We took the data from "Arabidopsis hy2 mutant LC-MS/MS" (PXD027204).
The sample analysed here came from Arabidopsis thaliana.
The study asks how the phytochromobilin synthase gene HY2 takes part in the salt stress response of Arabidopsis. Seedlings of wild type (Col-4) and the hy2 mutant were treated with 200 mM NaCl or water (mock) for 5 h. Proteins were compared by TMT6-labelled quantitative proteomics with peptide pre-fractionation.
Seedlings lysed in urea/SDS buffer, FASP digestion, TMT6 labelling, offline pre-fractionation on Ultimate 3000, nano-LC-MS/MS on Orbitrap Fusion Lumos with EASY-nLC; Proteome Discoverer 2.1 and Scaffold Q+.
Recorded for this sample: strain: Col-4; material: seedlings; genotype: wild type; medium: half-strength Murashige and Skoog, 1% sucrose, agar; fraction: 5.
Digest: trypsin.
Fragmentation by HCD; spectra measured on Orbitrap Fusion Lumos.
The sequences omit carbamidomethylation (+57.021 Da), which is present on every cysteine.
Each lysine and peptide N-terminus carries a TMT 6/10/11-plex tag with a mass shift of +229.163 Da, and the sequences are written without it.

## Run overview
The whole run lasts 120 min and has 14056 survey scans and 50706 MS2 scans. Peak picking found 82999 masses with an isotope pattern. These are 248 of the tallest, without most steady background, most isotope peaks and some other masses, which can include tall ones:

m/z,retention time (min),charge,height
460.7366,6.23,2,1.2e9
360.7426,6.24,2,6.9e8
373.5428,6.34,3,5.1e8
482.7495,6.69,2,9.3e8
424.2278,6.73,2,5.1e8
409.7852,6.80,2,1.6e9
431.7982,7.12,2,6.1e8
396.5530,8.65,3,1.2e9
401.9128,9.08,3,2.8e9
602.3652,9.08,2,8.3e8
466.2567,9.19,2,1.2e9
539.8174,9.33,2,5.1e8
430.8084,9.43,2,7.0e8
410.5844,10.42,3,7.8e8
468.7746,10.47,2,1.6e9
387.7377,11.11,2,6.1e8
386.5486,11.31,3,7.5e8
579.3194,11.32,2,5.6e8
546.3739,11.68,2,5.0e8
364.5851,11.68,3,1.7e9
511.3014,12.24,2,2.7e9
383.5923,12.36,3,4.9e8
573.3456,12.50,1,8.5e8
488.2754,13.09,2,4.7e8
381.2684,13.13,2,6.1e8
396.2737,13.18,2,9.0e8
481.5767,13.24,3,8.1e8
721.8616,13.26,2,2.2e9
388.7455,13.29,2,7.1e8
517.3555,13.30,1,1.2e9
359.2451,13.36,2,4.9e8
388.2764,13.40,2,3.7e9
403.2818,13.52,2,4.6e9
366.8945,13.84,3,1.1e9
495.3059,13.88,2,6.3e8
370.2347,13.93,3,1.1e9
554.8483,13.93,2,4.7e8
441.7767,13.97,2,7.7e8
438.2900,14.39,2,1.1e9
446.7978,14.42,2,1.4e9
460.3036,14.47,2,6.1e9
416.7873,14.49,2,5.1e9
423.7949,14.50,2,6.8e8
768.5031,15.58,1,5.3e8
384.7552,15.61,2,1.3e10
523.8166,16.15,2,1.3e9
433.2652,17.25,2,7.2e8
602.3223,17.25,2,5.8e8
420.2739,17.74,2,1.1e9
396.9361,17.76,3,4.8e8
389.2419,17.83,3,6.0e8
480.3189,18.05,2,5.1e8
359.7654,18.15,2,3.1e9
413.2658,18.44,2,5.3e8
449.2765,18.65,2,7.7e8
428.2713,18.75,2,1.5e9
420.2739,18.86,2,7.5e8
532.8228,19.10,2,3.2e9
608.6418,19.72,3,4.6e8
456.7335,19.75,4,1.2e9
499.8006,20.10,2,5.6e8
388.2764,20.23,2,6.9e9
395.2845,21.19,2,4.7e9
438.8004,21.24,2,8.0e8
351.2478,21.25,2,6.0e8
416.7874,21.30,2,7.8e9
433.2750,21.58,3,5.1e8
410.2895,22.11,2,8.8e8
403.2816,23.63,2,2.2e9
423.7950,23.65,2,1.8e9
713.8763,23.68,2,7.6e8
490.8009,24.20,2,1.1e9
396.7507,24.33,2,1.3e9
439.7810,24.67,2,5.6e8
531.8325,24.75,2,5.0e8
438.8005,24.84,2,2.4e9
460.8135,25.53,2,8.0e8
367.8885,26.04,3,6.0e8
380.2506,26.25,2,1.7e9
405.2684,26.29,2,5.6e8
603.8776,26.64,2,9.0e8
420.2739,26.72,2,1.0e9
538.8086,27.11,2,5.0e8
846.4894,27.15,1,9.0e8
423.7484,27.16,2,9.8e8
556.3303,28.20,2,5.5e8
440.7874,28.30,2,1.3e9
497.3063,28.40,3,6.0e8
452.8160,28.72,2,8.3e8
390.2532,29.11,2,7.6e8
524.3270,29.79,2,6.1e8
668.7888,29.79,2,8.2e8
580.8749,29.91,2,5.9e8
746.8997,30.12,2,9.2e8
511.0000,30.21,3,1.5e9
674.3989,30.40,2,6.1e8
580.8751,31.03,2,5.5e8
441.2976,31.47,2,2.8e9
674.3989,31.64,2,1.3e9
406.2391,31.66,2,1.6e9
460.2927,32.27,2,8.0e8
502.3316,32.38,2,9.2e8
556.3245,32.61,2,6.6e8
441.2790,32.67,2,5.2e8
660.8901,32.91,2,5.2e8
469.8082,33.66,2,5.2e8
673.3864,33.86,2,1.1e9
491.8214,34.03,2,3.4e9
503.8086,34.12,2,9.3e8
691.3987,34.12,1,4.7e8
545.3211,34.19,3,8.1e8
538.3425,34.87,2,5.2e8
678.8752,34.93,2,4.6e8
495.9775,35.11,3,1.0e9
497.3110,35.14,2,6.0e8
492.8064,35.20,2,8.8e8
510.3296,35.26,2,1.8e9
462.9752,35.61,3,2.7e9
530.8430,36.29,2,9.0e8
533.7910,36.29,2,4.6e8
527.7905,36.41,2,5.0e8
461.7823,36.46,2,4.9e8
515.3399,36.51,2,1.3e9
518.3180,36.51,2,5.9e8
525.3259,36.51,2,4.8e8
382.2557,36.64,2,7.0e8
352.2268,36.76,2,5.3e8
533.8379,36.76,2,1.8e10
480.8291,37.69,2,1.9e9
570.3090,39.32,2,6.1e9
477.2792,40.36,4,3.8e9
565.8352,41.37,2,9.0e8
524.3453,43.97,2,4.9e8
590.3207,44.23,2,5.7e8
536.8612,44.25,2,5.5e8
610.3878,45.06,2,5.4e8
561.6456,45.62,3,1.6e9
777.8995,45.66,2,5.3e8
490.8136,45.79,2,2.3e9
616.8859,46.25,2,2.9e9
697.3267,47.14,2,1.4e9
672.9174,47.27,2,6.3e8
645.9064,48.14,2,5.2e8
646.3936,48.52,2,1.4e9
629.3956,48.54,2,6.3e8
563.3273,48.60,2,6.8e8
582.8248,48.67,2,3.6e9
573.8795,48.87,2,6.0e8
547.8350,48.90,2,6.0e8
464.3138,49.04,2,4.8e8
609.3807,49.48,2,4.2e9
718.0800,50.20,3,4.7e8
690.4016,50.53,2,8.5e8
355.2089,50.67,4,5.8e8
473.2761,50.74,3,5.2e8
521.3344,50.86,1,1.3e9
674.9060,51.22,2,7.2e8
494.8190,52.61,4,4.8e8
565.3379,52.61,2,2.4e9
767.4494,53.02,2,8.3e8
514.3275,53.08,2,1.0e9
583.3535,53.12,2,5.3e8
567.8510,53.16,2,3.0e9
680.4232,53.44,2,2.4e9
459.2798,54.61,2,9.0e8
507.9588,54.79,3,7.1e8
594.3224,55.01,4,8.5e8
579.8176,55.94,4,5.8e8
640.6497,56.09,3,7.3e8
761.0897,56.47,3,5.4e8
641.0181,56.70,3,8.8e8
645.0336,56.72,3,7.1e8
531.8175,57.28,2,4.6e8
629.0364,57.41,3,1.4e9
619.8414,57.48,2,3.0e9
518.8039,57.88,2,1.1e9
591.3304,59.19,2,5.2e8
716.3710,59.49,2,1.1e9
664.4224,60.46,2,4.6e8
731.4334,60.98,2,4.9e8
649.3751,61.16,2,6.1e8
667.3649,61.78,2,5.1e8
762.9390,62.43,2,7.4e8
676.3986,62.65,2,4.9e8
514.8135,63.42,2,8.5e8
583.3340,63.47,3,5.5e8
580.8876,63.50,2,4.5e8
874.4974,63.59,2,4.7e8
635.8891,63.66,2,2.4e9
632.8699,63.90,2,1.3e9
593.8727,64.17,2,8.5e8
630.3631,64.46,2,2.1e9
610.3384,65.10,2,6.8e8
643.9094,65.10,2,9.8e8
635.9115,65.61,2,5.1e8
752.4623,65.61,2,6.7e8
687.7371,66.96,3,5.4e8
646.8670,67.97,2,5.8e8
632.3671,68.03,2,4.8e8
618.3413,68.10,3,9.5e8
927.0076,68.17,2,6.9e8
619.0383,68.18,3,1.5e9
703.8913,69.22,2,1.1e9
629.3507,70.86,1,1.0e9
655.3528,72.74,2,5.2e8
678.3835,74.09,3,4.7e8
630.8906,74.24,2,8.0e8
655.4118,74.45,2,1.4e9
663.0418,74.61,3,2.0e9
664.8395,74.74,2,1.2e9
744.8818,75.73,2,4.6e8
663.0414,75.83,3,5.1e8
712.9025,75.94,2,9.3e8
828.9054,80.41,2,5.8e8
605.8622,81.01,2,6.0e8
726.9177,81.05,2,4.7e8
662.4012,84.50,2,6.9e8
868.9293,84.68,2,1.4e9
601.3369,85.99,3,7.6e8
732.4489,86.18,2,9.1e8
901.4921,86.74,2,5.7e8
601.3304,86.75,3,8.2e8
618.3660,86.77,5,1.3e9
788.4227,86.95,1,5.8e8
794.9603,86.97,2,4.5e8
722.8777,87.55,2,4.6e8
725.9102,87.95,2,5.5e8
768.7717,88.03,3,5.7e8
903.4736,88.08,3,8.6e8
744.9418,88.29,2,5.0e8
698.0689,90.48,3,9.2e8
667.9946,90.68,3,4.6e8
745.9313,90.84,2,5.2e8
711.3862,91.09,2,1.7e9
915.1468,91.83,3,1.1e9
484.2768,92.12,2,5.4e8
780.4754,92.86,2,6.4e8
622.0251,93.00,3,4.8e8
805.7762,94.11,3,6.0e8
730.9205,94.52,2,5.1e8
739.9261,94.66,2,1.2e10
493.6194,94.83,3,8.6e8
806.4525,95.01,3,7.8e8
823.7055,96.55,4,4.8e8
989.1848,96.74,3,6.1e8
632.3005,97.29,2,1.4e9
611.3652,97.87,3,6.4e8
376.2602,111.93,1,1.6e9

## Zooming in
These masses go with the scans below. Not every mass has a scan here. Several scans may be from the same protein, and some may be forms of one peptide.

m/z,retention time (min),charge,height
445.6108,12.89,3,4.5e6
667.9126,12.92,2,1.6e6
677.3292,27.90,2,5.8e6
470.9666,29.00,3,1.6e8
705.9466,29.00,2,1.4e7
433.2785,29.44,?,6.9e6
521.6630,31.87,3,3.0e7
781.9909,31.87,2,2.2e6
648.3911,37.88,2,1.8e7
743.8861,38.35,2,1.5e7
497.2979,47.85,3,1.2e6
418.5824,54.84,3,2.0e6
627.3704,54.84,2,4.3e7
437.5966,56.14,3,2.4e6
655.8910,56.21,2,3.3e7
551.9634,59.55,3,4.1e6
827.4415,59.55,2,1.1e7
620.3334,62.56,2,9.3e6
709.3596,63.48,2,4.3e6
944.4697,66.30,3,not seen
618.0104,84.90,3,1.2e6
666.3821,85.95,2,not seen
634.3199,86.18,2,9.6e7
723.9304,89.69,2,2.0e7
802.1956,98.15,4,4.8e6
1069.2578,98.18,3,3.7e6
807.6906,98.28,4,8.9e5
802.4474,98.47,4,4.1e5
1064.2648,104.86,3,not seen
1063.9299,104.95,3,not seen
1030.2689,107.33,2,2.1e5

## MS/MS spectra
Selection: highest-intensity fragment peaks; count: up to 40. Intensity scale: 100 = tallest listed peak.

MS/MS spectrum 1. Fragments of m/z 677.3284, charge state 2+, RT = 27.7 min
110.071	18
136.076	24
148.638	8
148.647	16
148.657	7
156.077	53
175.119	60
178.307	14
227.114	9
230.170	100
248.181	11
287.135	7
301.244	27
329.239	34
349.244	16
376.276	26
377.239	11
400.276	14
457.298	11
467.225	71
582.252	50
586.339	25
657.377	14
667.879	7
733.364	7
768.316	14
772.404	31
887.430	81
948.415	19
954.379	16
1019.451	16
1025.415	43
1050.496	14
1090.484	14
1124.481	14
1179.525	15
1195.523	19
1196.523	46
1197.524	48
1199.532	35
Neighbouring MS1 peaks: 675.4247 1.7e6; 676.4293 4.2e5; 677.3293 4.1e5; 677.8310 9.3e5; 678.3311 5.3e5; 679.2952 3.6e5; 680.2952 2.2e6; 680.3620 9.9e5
Interpretation: VAGEADDYER (0.99)
From: hypothetical protein (AT9943_LOCUS8860, A0A7G2ECK2)
Fragment matches: imm Y (136.076); y1 (175.119); intact tag (230.170); y2-NH3 (287.135); a1 (301.244); b1 (329.239); b2 (400.276); b3 (457.298); y3 (467.225); y4 (582.252); b4 (586.339); b5 (657.377); y6 (768.316); b6 (772.404); b7 (887.430); y8 (954.379); y9 (1025.415); b8 (1050.496)

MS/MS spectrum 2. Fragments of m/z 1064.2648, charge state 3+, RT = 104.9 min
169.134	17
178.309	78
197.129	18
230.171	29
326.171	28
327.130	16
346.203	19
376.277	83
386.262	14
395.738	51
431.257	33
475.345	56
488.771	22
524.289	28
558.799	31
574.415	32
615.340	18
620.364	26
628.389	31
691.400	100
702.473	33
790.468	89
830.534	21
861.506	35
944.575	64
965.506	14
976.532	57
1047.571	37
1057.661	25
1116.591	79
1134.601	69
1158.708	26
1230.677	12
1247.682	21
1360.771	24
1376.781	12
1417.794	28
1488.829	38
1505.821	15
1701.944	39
Interpretation: GVSFAVADASILGAPVESMTLNQQVVK selected as M+1 (0.99)
From: GDSL esterase/lipase ESM1 (ESM1, Q9LJG3)
Fragment matches: internal PV-CO (169.134); internal PV (197.129); intact tag (230.171); internal PVE (326.171); y1 (376.277); b2 (386.262); y2 (475.345); y3 (574.415); b4 (620.364); b5 (691.400); y4 (702.473); b6 (790.468); y5 (830.534); b7 (861.506); y6 (944.575); b8 (976.532); b9 (1047.571); y7 (1057.661); b10-H2O (1116.591); b10 (1134.601); y8 (1158.708); b11 (1247.682); b12 (1360.771); y10 (1376.781); b13 (1417.794); b14 (1488.829); y11 (1505.821); y13 (1701.944)

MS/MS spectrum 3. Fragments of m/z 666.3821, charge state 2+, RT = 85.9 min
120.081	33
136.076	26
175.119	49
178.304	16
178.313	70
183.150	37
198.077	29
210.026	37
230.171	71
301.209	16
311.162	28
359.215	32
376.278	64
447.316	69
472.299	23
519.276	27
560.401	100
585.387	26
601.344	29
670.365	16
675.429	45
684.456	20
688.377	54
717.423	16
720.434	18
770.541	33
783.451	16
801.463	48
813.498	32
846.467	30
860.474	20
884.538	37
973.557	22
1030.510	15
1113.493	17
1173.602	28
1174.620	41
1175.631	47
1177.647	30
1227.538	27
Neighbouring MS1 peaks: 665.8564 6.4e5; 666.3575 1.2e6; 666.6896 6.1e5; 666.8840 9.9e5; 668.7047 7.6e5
Interpretation: ELLVEALCR (0.99)
From: hypothetical protein (AT9943_LOCUS8860, A0A7G2ECK2)
Fragment matches: y1 (175.119); intact tag (230.171); b1 (359.215); b2 (472.299); y4 (519.276); b3 (585.387); b4 (684.456); b5 (813.498); y7 (860.474); b6 (884.538); y8 (973.557)

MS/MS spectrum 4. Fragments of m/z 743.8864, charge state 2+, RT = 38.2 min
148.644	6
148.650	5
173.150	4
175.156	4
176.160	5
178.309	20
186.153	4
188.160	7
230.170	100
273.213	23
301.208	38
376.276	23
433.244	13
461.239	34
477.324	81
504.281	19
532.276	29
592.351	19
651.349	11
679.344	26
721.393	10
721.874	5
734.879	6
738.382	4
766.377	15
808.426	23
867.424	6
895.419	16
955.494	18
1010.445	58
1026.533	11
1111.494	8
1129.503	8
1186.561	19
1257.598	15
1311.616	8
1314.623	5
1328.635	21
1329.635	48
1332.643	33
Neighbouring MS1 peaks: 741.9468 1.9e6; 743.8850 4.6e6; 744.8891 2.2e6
Interpretation: ACAFSEDTK (0.99)
From: Serine-threonine kinase receptor-associated protein (At1g52730, Q9SSS7)
Fragment matches: intact tag (230.170); a1 (273.213); b1 (301.208); y1 (376.276); a2 (433.244); b2 (461.239); y2 (477.324); a3 (504.281); b3 (532.276); y3 (592.351); a4 (651.349); b4 (679.344); y4 (721.393); precursor-H2O²⁺ (734.879); a5 (738.382); b5 (766.377); y5 (808.426); a6 (867.424); b6 (895.419); y6 (955.494); b7 (1010.445); y7 (1026.533); b8 (1111.494); y8 (1186.561)

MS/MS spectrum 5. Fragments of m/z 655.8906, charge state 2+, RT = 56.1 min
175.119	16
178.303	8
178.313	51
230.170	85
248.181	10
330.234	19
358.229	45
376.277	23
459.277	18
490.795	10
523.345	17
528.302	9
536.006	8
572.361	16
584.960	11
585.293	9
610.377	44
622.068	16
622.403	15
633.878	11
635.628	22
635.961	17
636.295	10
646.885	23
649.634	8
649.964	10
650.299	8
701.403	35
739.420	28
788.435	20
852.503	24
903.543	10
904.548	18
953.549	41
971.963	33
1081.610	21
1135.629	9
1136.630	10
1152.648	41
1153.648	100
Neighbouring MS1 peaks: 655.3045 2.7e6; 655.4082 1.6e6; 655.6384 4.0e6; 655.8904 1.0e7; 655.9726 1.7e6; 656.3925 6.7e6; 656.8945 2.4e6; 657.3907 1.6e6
Interpretation: QTLESFK (0.99)
From: hypothetical protein (AT9943_LOCUS8860, A0A7G2ECK2)
Fragment matches: intact tag (230.170); a1 (330.234); b1 (358.229); y1 (376.277); b2 (459.277); y2 (523.345); b3 (572.361); y3 (610.377); precursor-H2O²⁺ (646.885); b4 (701.403); y4 (739.420); b5 (788.435); y5 (852.503); y6 (953.549)

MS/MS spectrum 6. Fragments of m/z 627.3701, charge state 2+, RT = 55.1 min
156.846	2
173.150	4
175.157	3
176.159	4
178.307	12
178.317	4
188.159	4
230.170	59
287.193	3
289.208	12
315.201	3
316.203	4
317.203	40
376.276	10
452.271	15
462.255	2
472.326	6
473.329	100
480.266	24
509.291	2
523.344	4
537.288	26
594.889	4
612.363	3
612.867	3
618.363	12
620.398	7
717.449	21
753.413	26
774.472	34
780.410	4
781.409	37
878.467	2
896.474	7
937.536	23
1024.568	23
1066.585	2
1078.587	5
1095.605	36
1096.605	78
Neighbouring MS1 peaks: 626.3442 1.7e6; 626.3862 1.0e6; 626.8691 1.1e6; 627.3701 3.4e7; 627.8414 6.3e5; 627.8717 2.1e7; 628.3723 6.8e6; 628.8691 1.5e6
Interpretation: SYGPFPK (0.99)
From: DUF3700 domain-containing protein (At5g43830, A0A178U6D3)
Fragment matches: intact tag (230.170); a1 (289.208); b1 (317.203); y1 (376.276); a2 (452.271); b2-H2O (462.255); y2 (473.329); b2 (480.266); a3 (509.291); b3 (537.288); precursor-H2O²⁺ (618.363); y3 (620.398); y4 (717.449); a5 (753.413); y5 (774.472); b5 (781.409); b6 (878.467); y6 (937.536)

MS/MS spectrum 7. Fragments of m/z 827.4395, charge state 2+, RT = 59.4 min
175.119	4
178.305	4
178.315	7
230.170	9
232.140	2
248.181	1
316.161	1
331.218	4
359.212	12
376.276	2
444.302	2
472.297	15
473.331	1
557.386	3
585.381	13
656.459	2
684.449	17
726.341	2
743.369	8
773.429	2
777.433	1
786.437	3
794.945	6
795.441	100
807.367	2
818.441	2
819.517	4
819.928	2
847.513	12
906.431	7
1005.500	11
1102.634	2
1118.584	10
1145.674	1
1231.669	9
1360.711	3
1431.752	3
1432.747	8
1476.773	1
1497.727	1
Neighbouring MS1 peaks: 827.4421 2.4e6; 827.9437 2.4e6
Interpretation: ELIVYPTGETM(+15.99)R (0.99)
From: GDSL esterase/lipase ESM1 (ESM1, Q9LJG3)
Fragment matches: y1 (175.119); intact tag (230.170); a1 (331.218); b1 (359.212); a2 (444.302); b2 (472.297); a3 (557.386); b3 (585.381); a4 (656.459); b4 (684.449); y7-CH4SO (743.369); precursor-CH4SO²⁺ (795.441); y7 (807.367); precursor-H2O²⁺ (818.441); a5 (819.517); b5 (847.513); y8-CH4SO (906.431); y9-CH4SO (1005.500); b8 (1102.634); y10-CH4SO (1118.584); b9 (1231.669)

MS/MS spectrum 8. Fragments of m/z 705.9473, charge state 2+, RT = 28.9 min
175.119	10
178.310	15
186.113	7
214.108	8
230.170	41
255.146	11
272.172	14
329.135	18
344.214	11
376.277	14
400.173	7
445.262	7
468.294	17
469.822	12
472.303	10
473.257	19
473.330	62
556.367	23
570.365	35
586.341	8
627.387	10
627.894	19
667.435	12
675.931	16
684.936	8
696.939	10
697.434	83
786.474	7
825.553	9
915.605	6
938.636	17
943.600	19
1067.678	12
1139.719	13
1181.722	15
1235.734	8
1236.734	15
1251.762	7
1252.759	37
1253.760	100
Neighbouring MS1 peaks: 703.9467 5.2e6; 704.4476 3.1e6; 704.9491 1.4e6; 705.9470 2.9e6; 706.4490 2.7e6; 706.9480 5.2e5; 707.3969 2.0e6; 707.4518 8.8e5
Interpretation: NELKPVPR (0.99)
From: DUF3700 domain-containing protein (At5g43830, A0A178U6D3)
Fragment matches: y1 (175.119); intact tag (230.170); y2-NH3 (255.146); y2 (272.172); b1 (344.214); a2 (445.262); y4 (468.294); y6²⁺ (469.822); b4²⁺ (472.303); b2 (473.257); b6²⁺ (570.365); b3 (586.341); precursor-H2O²⁺ (696.939); precursor-NH3²⁺ (697.434); y5 (825.553); a4 (915.605); y6 (938.636); b4 (943.600); y7 (1067.678); b6 (1139.719)

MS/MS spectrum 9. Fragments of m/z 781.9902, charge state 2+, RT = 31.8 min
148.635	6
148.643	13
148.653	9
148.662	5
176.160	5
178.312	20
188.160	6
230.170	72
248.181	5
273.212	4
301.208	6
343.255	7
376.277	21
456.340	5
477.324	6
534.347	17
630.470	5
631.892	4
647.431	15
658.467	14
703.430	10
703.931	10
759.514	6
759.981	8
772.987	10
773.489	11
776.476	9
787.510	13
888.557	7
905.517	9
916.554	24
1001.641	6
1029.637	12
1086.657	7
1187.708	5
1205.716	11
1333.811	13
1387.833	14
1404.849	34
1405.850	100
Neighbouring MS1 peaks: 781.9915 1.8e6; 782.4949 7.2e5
Interpretation: AKEELGTK (0.99)
From: hypothetical protein (AT9943_LOCUS8860, A0A7G2ECK2)
Fragment matches: intact tag (230.170); a1 (273.212); b1 (301.208); y1 (376.277); y2 (477.324); y3 (534.347); a2 (630.470); y7²⁺ (631.892); y4 (647.431); b2 (658.467); a3 (759.514); precursor-H2O²⁺ (772.987); precursor-H2O²⁺ M+1 (773.489); y5 (776.476); b3 (787.510); a4 (888.557); y6 (905.517); b4 (916.554); a5 (1001.641); b5 (1029.637); b6 (1086.657); b7 (1187.708)

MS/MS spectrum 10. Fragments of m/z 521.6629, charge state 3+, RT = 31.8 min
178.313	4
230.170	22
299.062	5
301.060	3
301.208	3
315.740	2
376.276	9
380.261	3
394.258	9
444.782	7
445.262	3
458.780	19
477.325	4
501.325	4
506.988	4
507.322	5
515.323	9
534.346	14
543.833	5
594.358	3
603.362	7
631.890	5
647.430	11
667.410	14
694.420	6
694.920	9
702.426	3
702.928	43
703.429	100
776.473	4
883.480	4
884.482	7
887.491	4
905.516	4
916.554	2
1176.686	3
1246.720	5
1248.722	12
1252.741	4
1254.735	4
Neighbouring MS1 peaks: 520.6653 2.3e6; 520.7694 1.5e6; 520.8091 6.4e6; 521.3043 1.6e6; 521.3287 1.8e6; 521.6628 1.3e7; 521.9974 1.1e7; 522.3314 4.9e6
The same neutral mass as scan 9, in a different charge state and at about the same time. The peaks in common include that scan's b4, y1, y2, y3, y4, y5, y6 and y7²⁺.
Interpretation: AKEELGTK (0.99)
From: hypothetical protein (AT9943_LOCUS8860, A0A7G2ECK2)
Fragment matches: intact tag (230.170); b1 (301.208); y1 (376.276); b3²⁺ (394.258); b4²⁺ (458.780); y2 (477.325); b5²⁺ (515.323); y3 (534.346); b6²⁺ (543.833); b7²⁺ (594.358); y7²⁺ (631.890); y4 (647.430); y5 (776.473); y6 (905.516); b4 (916.554)

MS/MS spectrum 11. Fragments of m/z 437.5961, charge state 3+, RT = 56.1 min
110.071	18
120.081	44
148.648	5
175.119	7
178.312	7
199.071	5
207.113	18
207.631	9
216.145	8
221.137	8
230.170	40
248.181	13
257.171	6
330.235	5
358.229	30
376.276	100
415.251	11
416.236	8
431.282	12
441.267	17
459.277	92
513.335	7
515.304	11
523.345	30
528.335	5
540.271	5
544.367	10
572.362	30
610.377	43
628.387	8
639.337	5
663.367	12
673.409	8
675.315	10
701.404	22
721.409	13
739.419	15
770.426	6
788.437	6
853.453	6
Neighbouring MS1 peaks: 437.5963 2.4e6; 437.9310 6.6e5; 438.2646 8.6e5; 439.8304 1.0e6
Same neutral mass as scan 5, at another charge and at about the same time. Recurring here: scan 5's b2, b3, b4, b5, y1, y2, y3 and y4.
Interpretation: QTLESFK (0.99)
From: hypothetical protein (AT9943_LOCUS8860, A0A7G2ECK2)
Fragment matches: imm F (120.081); intact tag (230.170); a1 (330.235); b1 (358.229); y1 (376.276); a2 (431.282); b2-H2O (441.267); b2 (459.277); y2 (523.345); a3 (544.367); b3 (572.362); y3 (610.377); a4 (673.409); b4 (701.404); y4-H2O (721.409); y4 (739.419); b5-H2O (770.426); b5 (788.437)

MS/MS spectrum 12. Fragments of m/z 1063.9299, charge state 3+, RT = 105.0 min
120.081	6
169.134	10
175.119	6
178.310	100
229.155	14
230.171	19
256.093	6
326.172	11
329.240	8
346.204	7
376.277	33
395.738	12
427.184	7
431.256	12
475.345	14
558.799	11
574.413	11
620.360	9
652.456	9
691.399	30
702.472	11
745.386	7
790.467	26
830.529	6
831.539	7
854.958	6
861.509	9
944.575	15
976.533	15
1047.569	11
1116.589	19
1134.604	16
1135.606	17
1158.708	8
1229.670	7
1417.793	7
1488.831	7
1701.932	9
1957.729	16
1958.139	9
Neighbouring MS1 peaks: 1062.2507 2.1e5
Interpretation: GVSFAVADASILGAPVESMTLNQQVVK (0.99)
From: GDSL esterase/lipase ESM1 (ESM1, Q9LJG3)
Fragment matches: imm F (120.081); intact tag (230.171); internal PVE (326.172); y1 (376.277); y2 (475.345); y3 (574.413); b4 (620.360); b5 (691.399); y4 (702.472); b6 (790.467); y5 (830.529); b7 (861.509); y6 (944.575); b8 (976.533); b9 (1047.569); b10-H2O (1116.589); b10 (1134.604); b10 M+1 (1135.606); y8 (1158.708); b11-H2O (1229.670); b13 (1417.793); b14 (1488.831); y13 (1701.932)

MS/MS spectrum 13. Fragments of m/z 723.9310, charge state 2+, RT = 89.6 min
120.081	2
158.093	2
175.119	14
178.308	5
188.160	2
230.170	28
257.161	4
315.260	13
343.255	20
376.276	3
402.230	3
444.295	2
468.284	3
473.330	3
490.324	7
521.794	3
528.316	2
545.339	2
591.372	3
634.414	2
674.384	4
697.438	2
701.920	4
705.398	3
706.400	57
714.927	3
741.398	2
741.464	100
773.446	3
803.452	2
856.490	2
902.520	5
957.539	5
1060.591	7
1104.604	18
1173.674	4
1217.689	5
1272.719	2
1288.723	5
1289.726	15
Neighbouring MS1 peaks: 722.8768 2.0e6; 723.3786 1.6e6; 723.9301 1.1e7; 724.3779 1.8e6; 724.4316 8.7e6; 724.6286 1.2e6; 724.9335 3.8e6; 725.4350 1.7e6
Interpretation: IFTDPVTGLVR (0.99)
From: hypothetical protein (At3g18580, A0A384L859)
Fragment matches: imm F (120.081); y1-NH3 (158.093); y1 (175.119); intact tag (230.170); y2-NH3 (257.161); a1 (315.260); b1 (343.255); y4 (444.295); internal PVTGL (468.284); b2 (490.324); y5-NH3 (528.316); y5 (545.339); b3 (591.372); b4 (706.400); precursor-H2O²⁺ (714.927); y7 (741.464); b5 (803.452); y8 (856.490); b6 (902.520); y9 (957.539); b8 (1060.591); y10 (1104.604); b9 (1173.674)

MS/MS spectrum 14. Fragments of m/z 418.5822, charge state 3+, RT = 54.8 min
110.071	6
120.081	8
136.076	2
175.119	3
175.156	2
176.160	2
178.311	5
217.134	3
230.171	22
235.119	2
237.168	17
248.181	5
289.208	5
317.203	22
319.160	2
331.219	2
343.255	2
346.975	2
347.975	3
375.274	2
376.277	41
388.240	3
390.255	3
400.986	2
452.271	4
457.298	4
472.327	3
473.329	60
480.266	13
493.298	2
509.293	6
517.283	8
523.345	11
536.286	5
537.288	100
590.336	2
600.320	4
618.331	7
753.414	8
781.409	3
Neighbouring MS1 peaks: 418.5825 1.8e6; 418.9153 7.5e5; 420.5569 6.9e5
The same neutral mass as scan 6, at another charge and at about the same time. Recurring here: that scan's b1, b2, b3, b5, y1 and y2.
Interpretation: SYGPFPK (0.90)
From: DUF3700 domain-containing protein (At5g43830, A0A178U6D3)
Fragment matches: imm F (120.081); imm Y (136.076); intact tag (230.171); y2²⁺ (237.168); a1 (289.208); b1 (317.203); y1 (376.277); a2 (452.271); y2 (473.329); b2 (480.266); a3 (509.293); b3 (537.288); a5 (753.414); b5 (781.409)

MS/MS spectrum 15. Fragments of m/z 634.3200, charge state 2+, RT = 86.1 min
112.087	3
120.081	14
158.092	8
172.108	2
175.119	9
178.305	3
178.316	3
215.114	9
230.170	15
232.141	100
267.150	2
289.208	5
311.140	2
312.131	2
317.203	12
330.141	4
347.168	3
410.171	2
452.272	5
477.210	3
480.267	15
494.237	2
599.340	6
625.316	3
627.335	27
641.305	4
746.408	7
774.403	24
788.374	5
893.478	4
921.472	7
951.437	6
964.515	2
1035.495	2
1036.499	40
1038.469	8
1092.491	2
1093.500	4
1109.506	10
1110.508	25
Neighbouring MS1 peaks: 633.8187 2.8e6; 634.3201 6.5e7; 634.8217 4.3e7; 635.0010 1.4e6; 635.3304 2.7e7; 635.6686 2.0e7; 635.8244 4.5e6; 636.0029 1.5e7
Interpretation: SYFFFDGR (0.99)
From: GDSL esterase/lipase ESM1 (ESM1, Q9LJG3)
Fragment matches: imm R-NH3 (112.087); imm F (120.081); y1-NH3 (158.092); y1 (175.119); y2-NH3 (215.114); intact tag (230.170); y2 (232.141); a1 (289.208); internal YF (311.140); b1 (317.203); y3-NH3 (330.141); y3 (347.168); internal FFD (410.171); a2 (452.272); y4-NH3 (477.210); b2 (480.267); y4 (494.237); a3 (599.340); precursor-H2O²⁺ (625.316); b3 (627.335); y5 (641.305); a4 (746.408); b4 (774.403); y6 (788.374); a5 (893.478); b5 (921.472); y7 (951.437); b6 (1036.499)

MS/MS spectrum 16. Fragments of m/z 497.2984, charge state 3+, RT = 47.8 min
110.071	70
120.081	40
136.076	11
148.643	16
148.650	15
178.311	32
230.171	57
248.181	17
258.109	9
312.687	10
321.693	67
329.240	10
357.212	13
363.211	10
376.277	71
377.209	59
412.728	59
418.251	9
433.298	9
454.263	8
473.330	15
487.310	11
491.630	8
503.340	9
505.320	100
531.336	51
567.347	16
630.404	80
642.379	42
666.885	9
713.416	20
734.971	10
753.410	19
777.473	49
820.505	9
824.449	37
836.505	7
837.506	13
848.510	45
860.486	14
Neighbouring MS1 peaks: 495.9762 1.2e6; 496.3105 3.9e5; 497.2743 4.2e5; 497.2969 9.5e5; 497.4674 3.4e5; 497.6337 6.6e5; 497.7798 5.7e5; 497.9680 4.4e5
Interpretation: TSIVFAHEK (0.99)
From: Arogenate dehydratase 3, chloroplastic (ADT3, Q9ZUY3) (or a close relative)
Fragment matches: imm H (110.071); imm F (120.081); intact tag (230.171); y3-H2O²⁺ (312.687); y3²⁺ (321.693); y4²⁺ (357.212); y1 (376.277); b2 (418.251); y2-H2O (487.310); a3 (503.340); y2 (505.320); b3 (531.336); b4 (630.404); y3 (642.379); y4 (713.416); b5 (777.473); b6 (848.510); y5 (860.486)

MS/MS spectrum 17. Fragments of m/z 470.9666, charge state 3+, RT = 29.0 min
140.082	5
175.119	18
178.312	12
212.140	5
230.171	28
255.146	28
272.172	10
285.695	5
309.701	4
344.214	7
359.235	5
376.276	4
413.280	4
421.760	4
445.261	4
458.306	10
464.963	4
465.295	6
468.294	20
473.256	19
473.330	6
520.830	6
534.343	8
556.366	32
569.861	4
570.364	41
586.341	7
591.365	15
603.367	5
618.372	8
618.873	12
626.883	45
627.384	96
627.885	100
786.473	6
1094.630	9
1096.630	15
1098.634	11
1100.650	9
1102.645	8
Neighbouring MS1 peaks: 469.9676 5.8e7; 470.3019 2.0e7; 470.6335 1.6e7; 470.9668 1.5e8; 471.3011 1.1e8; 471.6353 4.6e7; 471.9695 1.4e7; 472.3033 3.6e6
Same neutral mass as scan 8, at another charge and at about the same time. Recurring here: scan 8's b1, b2, b3, b6²⁺, y1, y2 and y4.
Interpretation: NELKPVPR (0.99)
From: DUF3700 domain-containing protein (At5g43830, A0A178U6D3)
Fragment matches: y1 (175.119); intact tag (230.171); y2-NH3 (255.146); y2 (272.172); b1 (344.214); y5²⁺ (413.280); a2 (445.261); precursor-H2O³⁺ (464.963); precursor-NH3³⁺ (465.295); y4 (468.294); b2 (473.256); b5²⁺ (520.830); y7²⁺ (534.343); b6²⁺ (570.364); b3 (586.341)

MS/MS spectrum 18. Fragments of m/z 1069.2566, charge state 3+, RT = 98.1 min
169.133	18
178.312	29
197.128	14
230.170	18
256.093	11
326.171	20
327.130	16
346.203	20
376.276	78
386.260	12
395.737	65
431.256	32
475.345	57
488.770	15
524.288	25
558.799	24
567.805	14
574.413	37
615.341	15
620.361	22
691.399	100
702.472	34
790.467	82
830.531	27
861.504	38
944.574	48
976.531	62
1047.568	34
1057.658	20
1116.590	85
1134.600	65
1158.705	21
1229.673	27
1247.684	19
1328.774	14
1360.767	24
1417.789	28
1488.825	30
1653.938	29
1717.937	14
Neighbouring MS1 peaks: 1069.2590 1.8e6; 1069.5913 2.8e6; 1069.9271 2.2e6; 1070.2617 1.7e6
Compared with scan 12, the neutral mass is about 15.98 Da heavier. The peaks in common include scan 12's b14, y1, y2, y3, y4, y5, y6 and y8. Moved by the same mass: that scan's y13 to 1717.937.
Interpretation: GVSFAVADASILGAPVESM(+15.99)TLNQQVVK (0.99)
From: GDSL esterase/lipase ESM1 (ESM1, Q9LJG3)
Fragment matches: internal PV-CO (169.133); internal PV (197.128); intact tag (230.170); internal PVE (326.171); y1 (376.276); b2 (386.260); y2 (475.345); y3 (574.413); b4 (620.361); b5 (691.399); y4 (702.472); b6 (790.467); y5 (830.531); b7 (861.504); y6 (944.574); b8 (976.531); b9 (1047.568); y7 (1057.658); b10-H2O (1116.590); b10 (1134.600); y8 (1158.705); b11-H2O (1229.673); b11 (1247.684); y10-CH4SO (1328.774); b12 (1360.767); b13 (1417.789); b14 (1488.825); y13-CH4SO (1653.938); y13 (1717.937)

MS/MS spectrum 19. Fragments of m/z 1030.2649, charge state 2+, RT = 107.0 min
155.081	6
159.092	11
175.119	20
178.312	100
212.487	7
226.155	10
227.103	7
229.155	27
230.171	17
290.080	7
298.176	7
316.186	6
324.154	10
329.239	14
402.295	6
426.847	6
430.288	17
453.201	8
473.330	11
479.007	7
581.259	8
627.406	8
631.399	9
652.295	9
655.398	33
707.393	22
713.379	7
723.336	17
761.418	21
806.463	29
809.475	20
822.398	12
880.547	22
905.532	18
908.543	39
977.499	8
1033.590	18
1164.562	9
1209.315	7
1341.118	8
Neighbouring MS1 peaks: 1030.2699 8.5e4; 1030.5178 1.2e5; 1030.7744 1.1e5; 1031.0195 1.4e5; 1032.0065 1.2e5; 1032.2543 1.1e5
Interpretation: no peptide assigned

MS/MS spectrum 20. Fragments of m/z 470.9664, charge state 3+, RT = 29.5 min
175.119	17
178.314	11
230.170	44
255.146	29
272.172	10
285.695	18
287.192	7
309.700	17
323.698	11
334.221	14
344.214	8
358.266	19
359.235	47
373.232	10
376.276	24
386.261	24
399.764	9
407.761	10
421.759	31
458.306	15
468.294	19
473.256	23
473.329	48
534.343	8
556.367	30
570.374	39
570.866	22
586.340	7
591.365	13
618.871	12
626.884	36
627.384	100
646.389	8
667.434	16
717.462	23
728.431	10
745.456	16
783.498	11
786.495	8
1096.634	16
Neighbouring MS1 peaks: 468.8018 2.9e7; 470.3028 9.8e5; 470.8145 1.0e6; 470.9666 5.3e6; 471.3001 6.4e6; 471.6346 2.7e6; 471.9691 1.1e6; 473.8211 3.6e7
Same precursor as scan 17. Shared peaks include scan 17's b1, b2, b3, y1, y2, y4 and y7²⁺.
Interpretation: NELKPVPR (0.99)
From: DUF3700 domain-containing protein (At5g43830, A0A178U6D3)
Fragment matches: y1 (175.119); intact tag (230.170); y2-NH3 (255.146); y2 (272.172); b1 (344.214); y4 (468.294); b2 (473.256); y7²⁺ (534.343); b3 (586.340)

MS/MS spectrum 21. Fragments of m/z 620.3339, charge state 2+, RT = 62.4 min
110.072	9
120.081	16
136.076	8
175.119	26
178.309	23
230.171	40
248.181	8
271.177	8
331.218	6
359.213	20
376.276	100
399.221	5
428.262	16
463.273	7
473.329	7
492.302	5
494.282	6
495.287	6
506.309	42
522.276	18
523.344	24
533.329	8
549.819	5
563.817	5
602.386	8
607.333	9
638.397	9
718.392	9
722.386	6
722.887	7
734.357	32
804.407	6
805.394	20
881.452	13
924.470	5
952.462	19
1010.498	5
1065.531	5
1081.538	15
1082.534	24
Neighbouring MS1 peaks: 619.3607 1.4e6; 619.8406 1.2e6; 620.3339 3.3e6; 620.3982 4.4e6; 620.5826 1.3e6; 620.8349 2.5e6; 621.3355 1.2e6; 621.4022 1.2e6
Interpretation: none found

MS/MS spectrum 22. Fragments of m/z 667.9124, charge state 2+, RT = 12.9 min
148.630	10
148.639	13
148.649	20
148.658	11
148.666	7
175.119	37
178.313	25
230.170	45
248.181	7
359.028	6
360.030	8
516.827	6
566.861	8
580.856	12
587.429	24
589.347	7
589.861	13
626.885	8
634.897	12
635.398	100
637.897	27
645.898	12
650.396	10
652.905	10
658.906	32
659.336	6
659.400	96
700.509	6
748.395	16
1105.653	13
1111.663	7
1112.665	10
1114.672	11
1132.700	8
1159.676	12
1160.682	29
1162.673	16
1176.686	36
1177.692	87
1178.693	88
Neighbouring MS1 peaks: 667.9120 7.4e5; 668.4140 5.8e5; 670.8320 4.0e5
Interpretation: KITSSGQR (0.90)
From: Small ribosomal subunit protein eS19x (RPS19C, Q9FNP8)
Fragment matches: y1 (175.119); intact tag (230.170); b6²⁺ (516.827); b7²⁺ (580.856); b1 (587.429); precursor-H2O²⁺ (658.906); precursor-NH3²⁺ (659.400); b2 (700.509); y7 (748.395)

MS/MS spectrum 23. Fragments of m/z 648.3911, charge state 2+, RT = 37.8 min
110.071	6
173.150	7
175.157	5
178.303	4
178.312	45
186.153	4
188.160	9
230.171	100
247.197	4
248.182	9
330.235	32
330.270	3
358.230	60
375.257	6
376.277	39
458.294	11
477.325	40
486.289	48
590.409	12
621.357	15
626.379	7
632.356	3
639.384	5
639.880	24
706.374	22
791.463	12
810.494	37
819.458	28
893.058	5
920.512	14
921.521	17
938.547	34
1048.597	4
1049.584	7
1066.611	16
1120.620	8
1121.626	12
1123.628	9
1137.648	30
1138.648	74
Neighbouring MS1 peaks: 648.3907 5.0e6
Interpretation: QQYGLTK (0.99)
From: a variant or close relative of DUF3700 domain-containing protein (At5g43830, A0A178U6D3)
Fragment matches: intact tag (230.171); a1 (330.235); b1 (358.230); y1 (376.277); a2 (458.294); y2 (477.325); b2 (486.289); y3 (590.409); a3 (621.357); precursor-H2O²⁺ (639.384); precursor-NH3²⁺ (639.880); b4 (706.374); a5 (791.463); y5 (810.494); b5 (819.458); b6 (920.512); y6-NH3 (921.521); y6 (938.547)

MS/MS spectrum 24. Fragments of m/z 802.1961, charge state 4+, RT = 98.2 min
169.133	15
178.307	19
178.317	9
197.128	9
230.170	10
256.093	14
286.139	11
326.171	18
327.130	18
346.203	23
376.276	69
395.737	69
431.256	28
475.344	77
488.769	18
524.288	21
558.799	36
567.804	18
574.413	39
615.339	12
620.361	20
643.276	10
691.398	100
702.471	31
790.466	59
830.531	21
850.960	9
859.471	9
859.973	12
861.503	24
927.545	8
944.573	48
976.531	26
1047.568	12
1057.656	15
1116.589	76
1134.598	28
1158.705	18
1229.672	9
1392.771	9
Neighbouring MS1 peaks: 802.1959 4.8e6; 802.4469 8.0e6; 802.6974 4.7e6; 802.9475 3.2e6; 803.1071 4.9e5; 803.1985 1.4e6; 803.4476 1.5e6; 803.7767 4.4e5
Same neutral mass as scan 18, at another charge and at about the same time. Shared peaks include that scan's y1, y2, y3, y4, y5, y6, y7 and y8.
Interpretation: GVSFAVADASILGAPVESM(+15.99)TLNQQVVK (0.99)
From: GDSL esterase/lipase ESM1 (ESM1, Q9LJG3)
Fragment matches: internal PV-CO (169.133); internal PV (197.128); intact tag (230.170); internal VAD (286.139); internal PVE (326.171); y1 (376.276); y2 (475.344); y3 (574.413); b4 (620.361); b5 (691.398); y4 (702.471); b6 (790.466); y5 (830.531); y13-NH3²⁺ (850.960); y13²⁺ (859.471); y13²⁺ M+1 (859.973); b7 (861.503); y6-NH3 (927.545); y6 (944.573); b8 (976.531); b9 (1047.568); y7 (1057.656); b10-H2O (1116.589); b10 (1134.598); y8 (1158.705); b11-H2O (1229.672); y10 (1392.771)

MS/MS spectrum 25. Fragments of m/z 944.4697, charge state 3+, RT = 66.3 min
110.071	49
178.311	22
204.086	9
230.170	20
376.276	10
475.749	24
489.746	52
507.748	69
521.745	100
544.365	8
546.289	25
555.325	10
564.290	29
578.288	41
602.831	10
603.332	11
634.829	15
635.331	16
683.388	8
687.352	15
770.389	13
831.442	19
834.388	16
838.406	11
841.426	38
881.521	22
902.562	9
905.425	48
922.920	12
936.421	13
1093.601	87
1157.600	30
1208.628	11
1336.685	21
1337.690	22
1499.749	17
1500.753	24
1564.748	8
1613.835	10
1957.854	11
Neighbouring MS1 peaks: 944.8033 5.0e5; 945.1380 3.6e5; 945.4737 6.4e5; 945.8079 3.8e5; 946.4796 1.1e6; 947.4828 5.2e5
Interpretation: AQEEM(+15.99)AHLLYGADPDVVQPM(+15.99)TVR (0.90)
From: GDSL esterase/lipase ESM1 (ESM1, Q9LJG3)
Fragment matches: imm H (110.071); intact tag (230.170); b7²⁺ (521.745); y5-CH4SO (555.325); b8²⁺ (578.288); b9²⁺ (634.829); b9²⁺ M+1 (635.331); y6-CH4SO (683.388); b4 (687.352); b5-CH4SO (770.389); b5 (834.388); b6-CH4SO (841.426); y8-CH4SO (881.521); b6 (905.425); y10-CH4SO (1093.601); y10 (1157.600); y11-CH4SO (1208.628); y13-CH4SO (1336.685); y13-CH4SO M+1 (1337.690); y14-CH4SO (1499.749); y14-CH4SO M+1 (1500.753)

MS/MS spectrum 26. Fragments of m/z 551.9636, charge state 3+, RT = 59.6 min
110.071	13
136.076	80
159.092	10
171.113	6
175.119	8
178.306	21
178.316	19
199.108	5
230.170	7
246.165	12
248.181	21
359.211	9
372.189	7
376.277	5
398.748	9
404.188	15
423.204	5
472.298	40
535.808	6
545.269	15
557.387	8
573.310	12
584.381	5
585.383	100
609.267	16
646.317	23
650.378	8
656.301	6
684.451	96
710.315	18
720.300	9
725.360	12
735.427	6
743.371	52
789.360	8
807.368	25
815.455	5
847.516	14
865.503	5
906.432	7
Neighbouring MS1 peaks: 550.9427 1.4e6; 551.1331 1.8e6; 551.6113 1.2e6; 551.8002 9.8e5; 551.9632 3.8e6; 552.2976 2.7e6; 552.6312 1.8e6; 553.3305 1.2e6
The same neutral mass as scan 7, at another charge and at about the same time. Shared peaks include scan 7's b1, b2, b3, b4, b5, y1 and y7.
Interpretation: ELIVYPTGETM(+15.99)R (0.99)
From: GDSL esterase/lipase ESM1 (ESM1, Q9LJG3)
Fragment matches: imm Y (136.076); internal PT-CO (171.113); y1 (175.119); internal PT (199.108); intact tag (230.170); b1 (359.211); y7-CH4SO²⁺ (372.189); y7²⁺ (404.188); y3 (423.204); b2 (472.298); y5-CH4SO (545.269); a3 (557.387); b3 (585.383); y5 (609.267); y6-CH4SO (646.317); b4 (684.451); y6 (710.315); y7-CH4SO (743.371); y7-H2O (789.360); y7 (807.368); b5 (847.516); y8-CH4SO (906.432)

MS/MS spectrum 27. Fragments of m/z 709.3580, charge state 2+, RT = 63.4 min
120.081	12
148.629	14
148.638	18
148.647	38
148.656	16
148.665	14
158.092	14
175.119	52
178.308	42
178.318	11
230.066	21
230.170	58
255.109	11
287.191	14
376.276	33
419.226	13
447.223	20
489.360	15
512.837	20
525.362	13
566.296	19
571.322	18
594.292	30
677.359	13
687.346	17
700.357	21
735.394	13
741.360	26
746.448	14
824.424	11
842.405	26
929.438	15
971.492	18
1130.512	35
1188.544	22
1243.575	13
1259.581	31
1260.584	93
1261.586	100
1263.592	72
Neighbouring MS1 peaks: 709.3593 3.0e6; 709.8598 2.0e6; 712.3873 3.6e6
Interpretation: GCFFTSSGGLR (0.99)
From: DUF3700 domain-containing protein (At5g43830, A0A178U6D3)
Fragment matches: imm F (120.081); y1-NH3 (158.092); y1 (175.119); intact tag (230.170); b1 (287.191); a2 (419.226); b2 (447.223); a3 (566.296); b3 (594.292); y7 (677.359); precursor-H2O²⁺ (700.357); b4 (741.360); y8 (824.424); b5 (842.405); b6 (929.438); y9 (971.492); b9 (1130.512)

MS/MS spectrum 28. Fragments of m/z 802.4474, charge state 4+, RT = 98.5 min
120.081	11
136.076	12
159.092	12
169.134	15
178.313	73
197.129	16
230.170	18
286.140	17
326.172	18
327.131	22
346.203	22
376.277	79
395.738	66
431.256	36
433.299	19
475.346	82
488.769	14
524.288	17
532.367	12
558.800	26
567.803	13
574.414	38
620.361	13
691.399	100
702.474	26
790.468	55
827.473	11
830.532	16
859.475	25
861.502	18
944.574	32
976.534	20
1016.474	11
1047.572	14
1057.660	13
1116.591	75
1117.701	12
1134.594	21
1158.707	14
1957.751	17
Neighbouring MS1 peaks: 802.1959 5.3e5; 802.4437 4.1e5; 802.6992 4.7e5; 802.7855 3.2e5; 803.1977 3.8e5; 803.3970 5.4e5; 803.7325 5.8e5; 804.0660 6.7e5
Interpretation: GVSFAVADASILGAPVESM(+15.99)TLNQQVVK selected as M+1 (0.90); else GVSFAVADASILGAP(+15.99)VESMTLNQQVVK selected as M+1 (0.05)
Too few site-determining ions to place the modification firmly.
From: GDSL esterase/lipase ESM1 (ESM1, Q9LJG3)
Fragment matches under the best match: imm F (120.081); internal PV-CO (169.134); internal PV (197.129); intact tag (230.170); internal VAD (286.140); internal PVE (326.172); y1 (376.277); y2 (475.346); y3 (574.414); b4 (620.361); b5 (691.399); y4 (702.474); b6 (790.468); y13-CH4SO²⁺ (827.473); y5 (830.532); y13²⁺ (859.475); b7 (861.502); y6 (944.574); b8 (976.534); b9 (1047.572); y7 (1057.660); b10-H2O (1116.591); b10 (1134.594); y8 (1158.707)

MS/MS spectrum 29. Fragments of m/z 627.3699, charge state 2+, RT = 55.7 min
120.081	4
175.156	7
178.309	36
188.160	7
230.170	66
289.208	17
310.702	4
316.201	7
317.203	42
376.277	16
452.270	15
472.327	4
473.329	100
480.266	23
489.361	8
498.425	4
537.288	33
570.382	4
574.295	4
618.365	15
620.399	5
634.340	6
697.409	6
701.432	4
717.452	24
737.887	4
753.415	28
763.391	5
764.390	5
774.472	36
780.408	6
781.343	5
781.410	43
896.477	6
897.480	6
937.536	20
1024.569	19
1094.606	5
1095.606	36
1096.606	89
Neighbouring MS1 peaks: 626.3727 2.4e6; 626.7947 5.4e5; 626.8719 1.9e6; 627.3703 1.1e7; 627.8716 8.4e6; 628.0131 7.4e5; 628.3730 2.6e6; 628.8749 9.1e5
Same precursor as scan 6. Recurring here: scan 6's b3, b5, y1, y2, y3, y4, y5 and y6.
Interpretation: SYGPFPK (0.99)
From: DUF3700 domain-containing protein (At5g43830, A0A178U6D3)
Fragment matches: imm F (120.081); intact tag (230.170); a1 (289.208); b1 (317.203); y1 (376.277); a2 (452.270); y2 (473.329); b2 (480.266); b3 (537.288); precursor-H2O²⁺ (618.365); y3 (620.399); b4 (634.340); y4 (717.452); a5 (753.415); y5 (774.472); b5 (781.410); y6 (937.536)

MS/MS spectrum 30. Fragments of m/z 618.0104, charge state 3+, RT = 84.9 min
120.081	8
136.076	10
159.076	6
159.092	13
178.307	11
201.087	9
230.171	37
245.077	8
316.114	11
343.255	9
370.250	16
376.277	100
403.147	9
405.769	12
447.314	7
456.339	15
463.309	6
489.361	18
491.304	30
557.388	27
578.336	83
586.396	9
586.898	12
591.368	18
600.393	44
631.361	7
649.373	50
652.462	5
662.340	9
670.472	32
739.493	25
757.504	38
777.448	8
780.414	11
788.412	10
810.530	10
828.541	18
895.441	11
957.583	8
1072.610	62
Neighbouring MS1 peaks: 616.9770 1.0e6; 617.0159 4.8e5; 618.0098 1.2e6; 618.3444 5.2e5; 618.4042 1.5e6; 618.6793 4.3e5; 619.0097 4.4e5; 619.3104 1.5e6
Interpretation: LITLSAEDMASDK (0.99)
From: hypothetical protein (AT9943_LOCUS8860, A0A7G2ECK2)
Fragment matches: internal SA (159.076); internal AE (201.087); intact tag (230.171); internal ED (245.077); internal AED (316.114); b1 (343.255); y1 (376.277); internal SAED (403.147); b2 (456.339); y2 (491.304); b3 (557.388); y3 (578.336); y4-H2O (631.361); y4 (649.373); b4-H2O (652.462); b4 (670.472); b5-H2O (739.493); b5 (757.504); y5 (780.414); b6-H2O (810.530); b6 (828.541); y6 (895.441); b7 (957.583); b8 (1072.610)

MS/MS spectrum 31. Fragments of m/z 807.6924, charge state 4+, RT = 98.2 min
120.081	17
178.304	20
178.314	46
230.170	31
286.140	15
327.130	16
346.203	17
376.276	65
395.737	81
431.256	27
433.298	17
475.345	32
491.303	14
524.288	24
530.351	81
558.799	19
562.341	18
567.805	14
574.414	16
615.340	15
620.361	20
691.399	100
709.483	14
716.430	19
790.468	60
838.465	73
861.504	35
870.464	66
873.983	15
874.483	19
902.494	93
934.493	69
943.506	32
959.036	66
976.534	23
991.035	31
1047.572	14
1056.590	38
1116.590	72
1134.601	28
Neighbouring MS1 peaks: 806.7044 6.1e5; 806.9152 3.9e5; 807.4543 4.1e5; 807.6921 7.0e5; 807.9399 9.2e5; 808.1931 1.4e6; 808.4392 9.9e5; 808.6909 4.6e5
Against scan 24, the neutral mass is about 21.99 Da heavier. Recurring here: scan 24's b6, b7, b8, b9, b10, y1, y2 and y3. Shifted by that mass, divided by the ion's charge: scan 24's y13²⁺ to 870.464.
Interpretation: GVSFAVADASILGAPVESM(+15.99)TLNQQVVK with a sodium ion in place of a proton (+21.982 Da) (unlocalised) (0.85)
From: GDSL esterase/lipase ESM1 (ESM1, Q9LJG3)
Fragment matches: imm F (120.081); intact tag (230.170); internal VAD (286.140); y1 (376.276); y2 (475.345); y3 (574.414); b4 (620.361); b5 (691.399); b6 (790.468); y13-CH4SO²⁺ (838.465); b7 (861.504); y13²⁺ (870.464); y15-CH4SO²⁺ (902.494); y15²⁺ (934.493); y16-CH4SO²⁺ (959.036); b8 (976.534); y16²⁺ (991.035); b9 (1047.572); b10-H2O (1116.590); b10 (1134.601)

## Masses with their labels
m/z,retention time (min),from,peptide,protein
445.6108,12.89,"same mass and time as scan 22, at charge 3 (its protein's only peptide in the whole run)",KITSSGQR,RPS19C (rests on one peptide)
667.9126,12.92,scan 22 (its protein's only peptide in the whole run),KITSSGQR,RPS19C (rests on one peptide)
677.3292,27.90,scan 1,VAGEADDYER,hypothetical protein (A0A7G2ECK2)
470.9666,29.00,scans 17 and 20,NELKPVPR,DUF3700 domain-containing protein (A0A178U6D3)
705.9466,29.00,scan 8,NELKPVPR,DUF3700 domain-containing protein (A0A178U6D3)
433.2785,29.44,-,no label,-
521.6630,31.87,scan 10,AKEELGTK,hypothetical protein (A0A7G2ECK2)
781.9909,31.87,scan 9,AKEELGTK,hypothetical protein (A0A7G2ECK2)
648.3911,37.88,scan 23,QQYGLTK,a variant or close relative of DUF3700 domain-containing protein (A0A178U6D3)
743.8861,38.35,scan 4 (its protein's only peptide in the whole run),ACAFSEDTK,Serine-threonine kinase receptor-associated protein (Q9SSS7) (rests on one peptide)
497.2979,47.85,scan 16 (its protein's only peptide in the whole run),TSIVFAHEK,ADT3 (or a close relative) (rests on one peptide)
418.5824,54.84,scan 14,SYGPFPK,DUF3700 domain-containing protein (A0A178U6D3)
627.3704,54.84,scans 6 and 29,SYGPFPK,DUF3700 domain-containing protein (A0A178U6D3)
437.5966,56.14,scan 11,QTLESFK,hypothetical protein (A0A7G2ECK2)
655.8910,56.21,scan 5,QTLESFK,hypothetical protein (A0A7G2ECK2)
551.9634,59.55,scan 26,ELIVYPTGETM(+15.99)R,ESM1
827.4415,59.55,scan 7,ELIVYPTGETM(+15.99)R,ESM1
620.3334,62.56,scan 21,no label,-
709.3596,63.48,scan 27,GCFFTSSGGLR,DUF3700 domain-containing protein (A0A178U6D3)
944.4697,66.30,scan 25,AQEEM(+15.99)AHLLYGADPDVVQPM(+15.99)TVR,ESM1
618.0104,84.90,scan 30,LITLSAEDMASDK,hypothetical protein (A0A7G2ECK2)
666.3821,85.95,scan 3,ELLVEALCR,hypothetical protein (A0A7G2ECK2)
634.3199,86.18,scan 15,SYFFFDGR,ESM1
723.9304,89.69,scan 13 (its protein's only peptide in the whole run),IFTDPVTGLVR,hypothetical protein (A0A384L859) (rests on one peptide)
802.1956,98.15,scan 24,GVSFAVADASILGAPVESM(+15.99)TLNQQVVK,ESM1
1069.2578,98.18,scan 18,GVSFAVADASILGAPVESM(+15.99)TLNQQVVK,ESM1
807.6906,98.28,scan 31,GVSFAVADASILGAPVESM(+15.99)TLNQQVVK + a sodium ion in place of a proton (+21.982 Da) (site open),ESM1
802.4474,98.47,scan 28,GVSFAVADASILGAPVESM(+15.99)TLNQQVVK selected as M+1 (site uncertain),ESM1
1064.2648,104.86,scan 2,GVSFAVADASILGAPVESMTLNQQVVK selected as M+1,ESM1
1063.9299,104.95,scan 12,GVSFAVADASILGAPVESMTLNQQVVK,ESM1
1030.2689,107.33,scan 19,no label,-

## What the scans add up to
- Scans 1, 3, 5, 9, 10, 11 and 30: 5 peptides of hypothetical protein (AT9943_LOCUS8860, A0A7G2ECK2). These scans cover residues 108-114, 153-160, 564-582 and 645-657 of its 726 residues.
- Scans 2, 7, 12, 15, 18, 24, 25, 26, 28 and 31: 4 peptides of GDSL esterase/lipase ESM1 (ESM1, Q9LJG3). These scans cover residues 111-137, 319-326 and 332-366 of its 392 residues.
- Scans 6, 8, 14, 17, 20, 23, 27 and 29: 4 peptides of DUF3700 domain-containing protein (At5g43830, A0A178U6D3) or of its close relatives.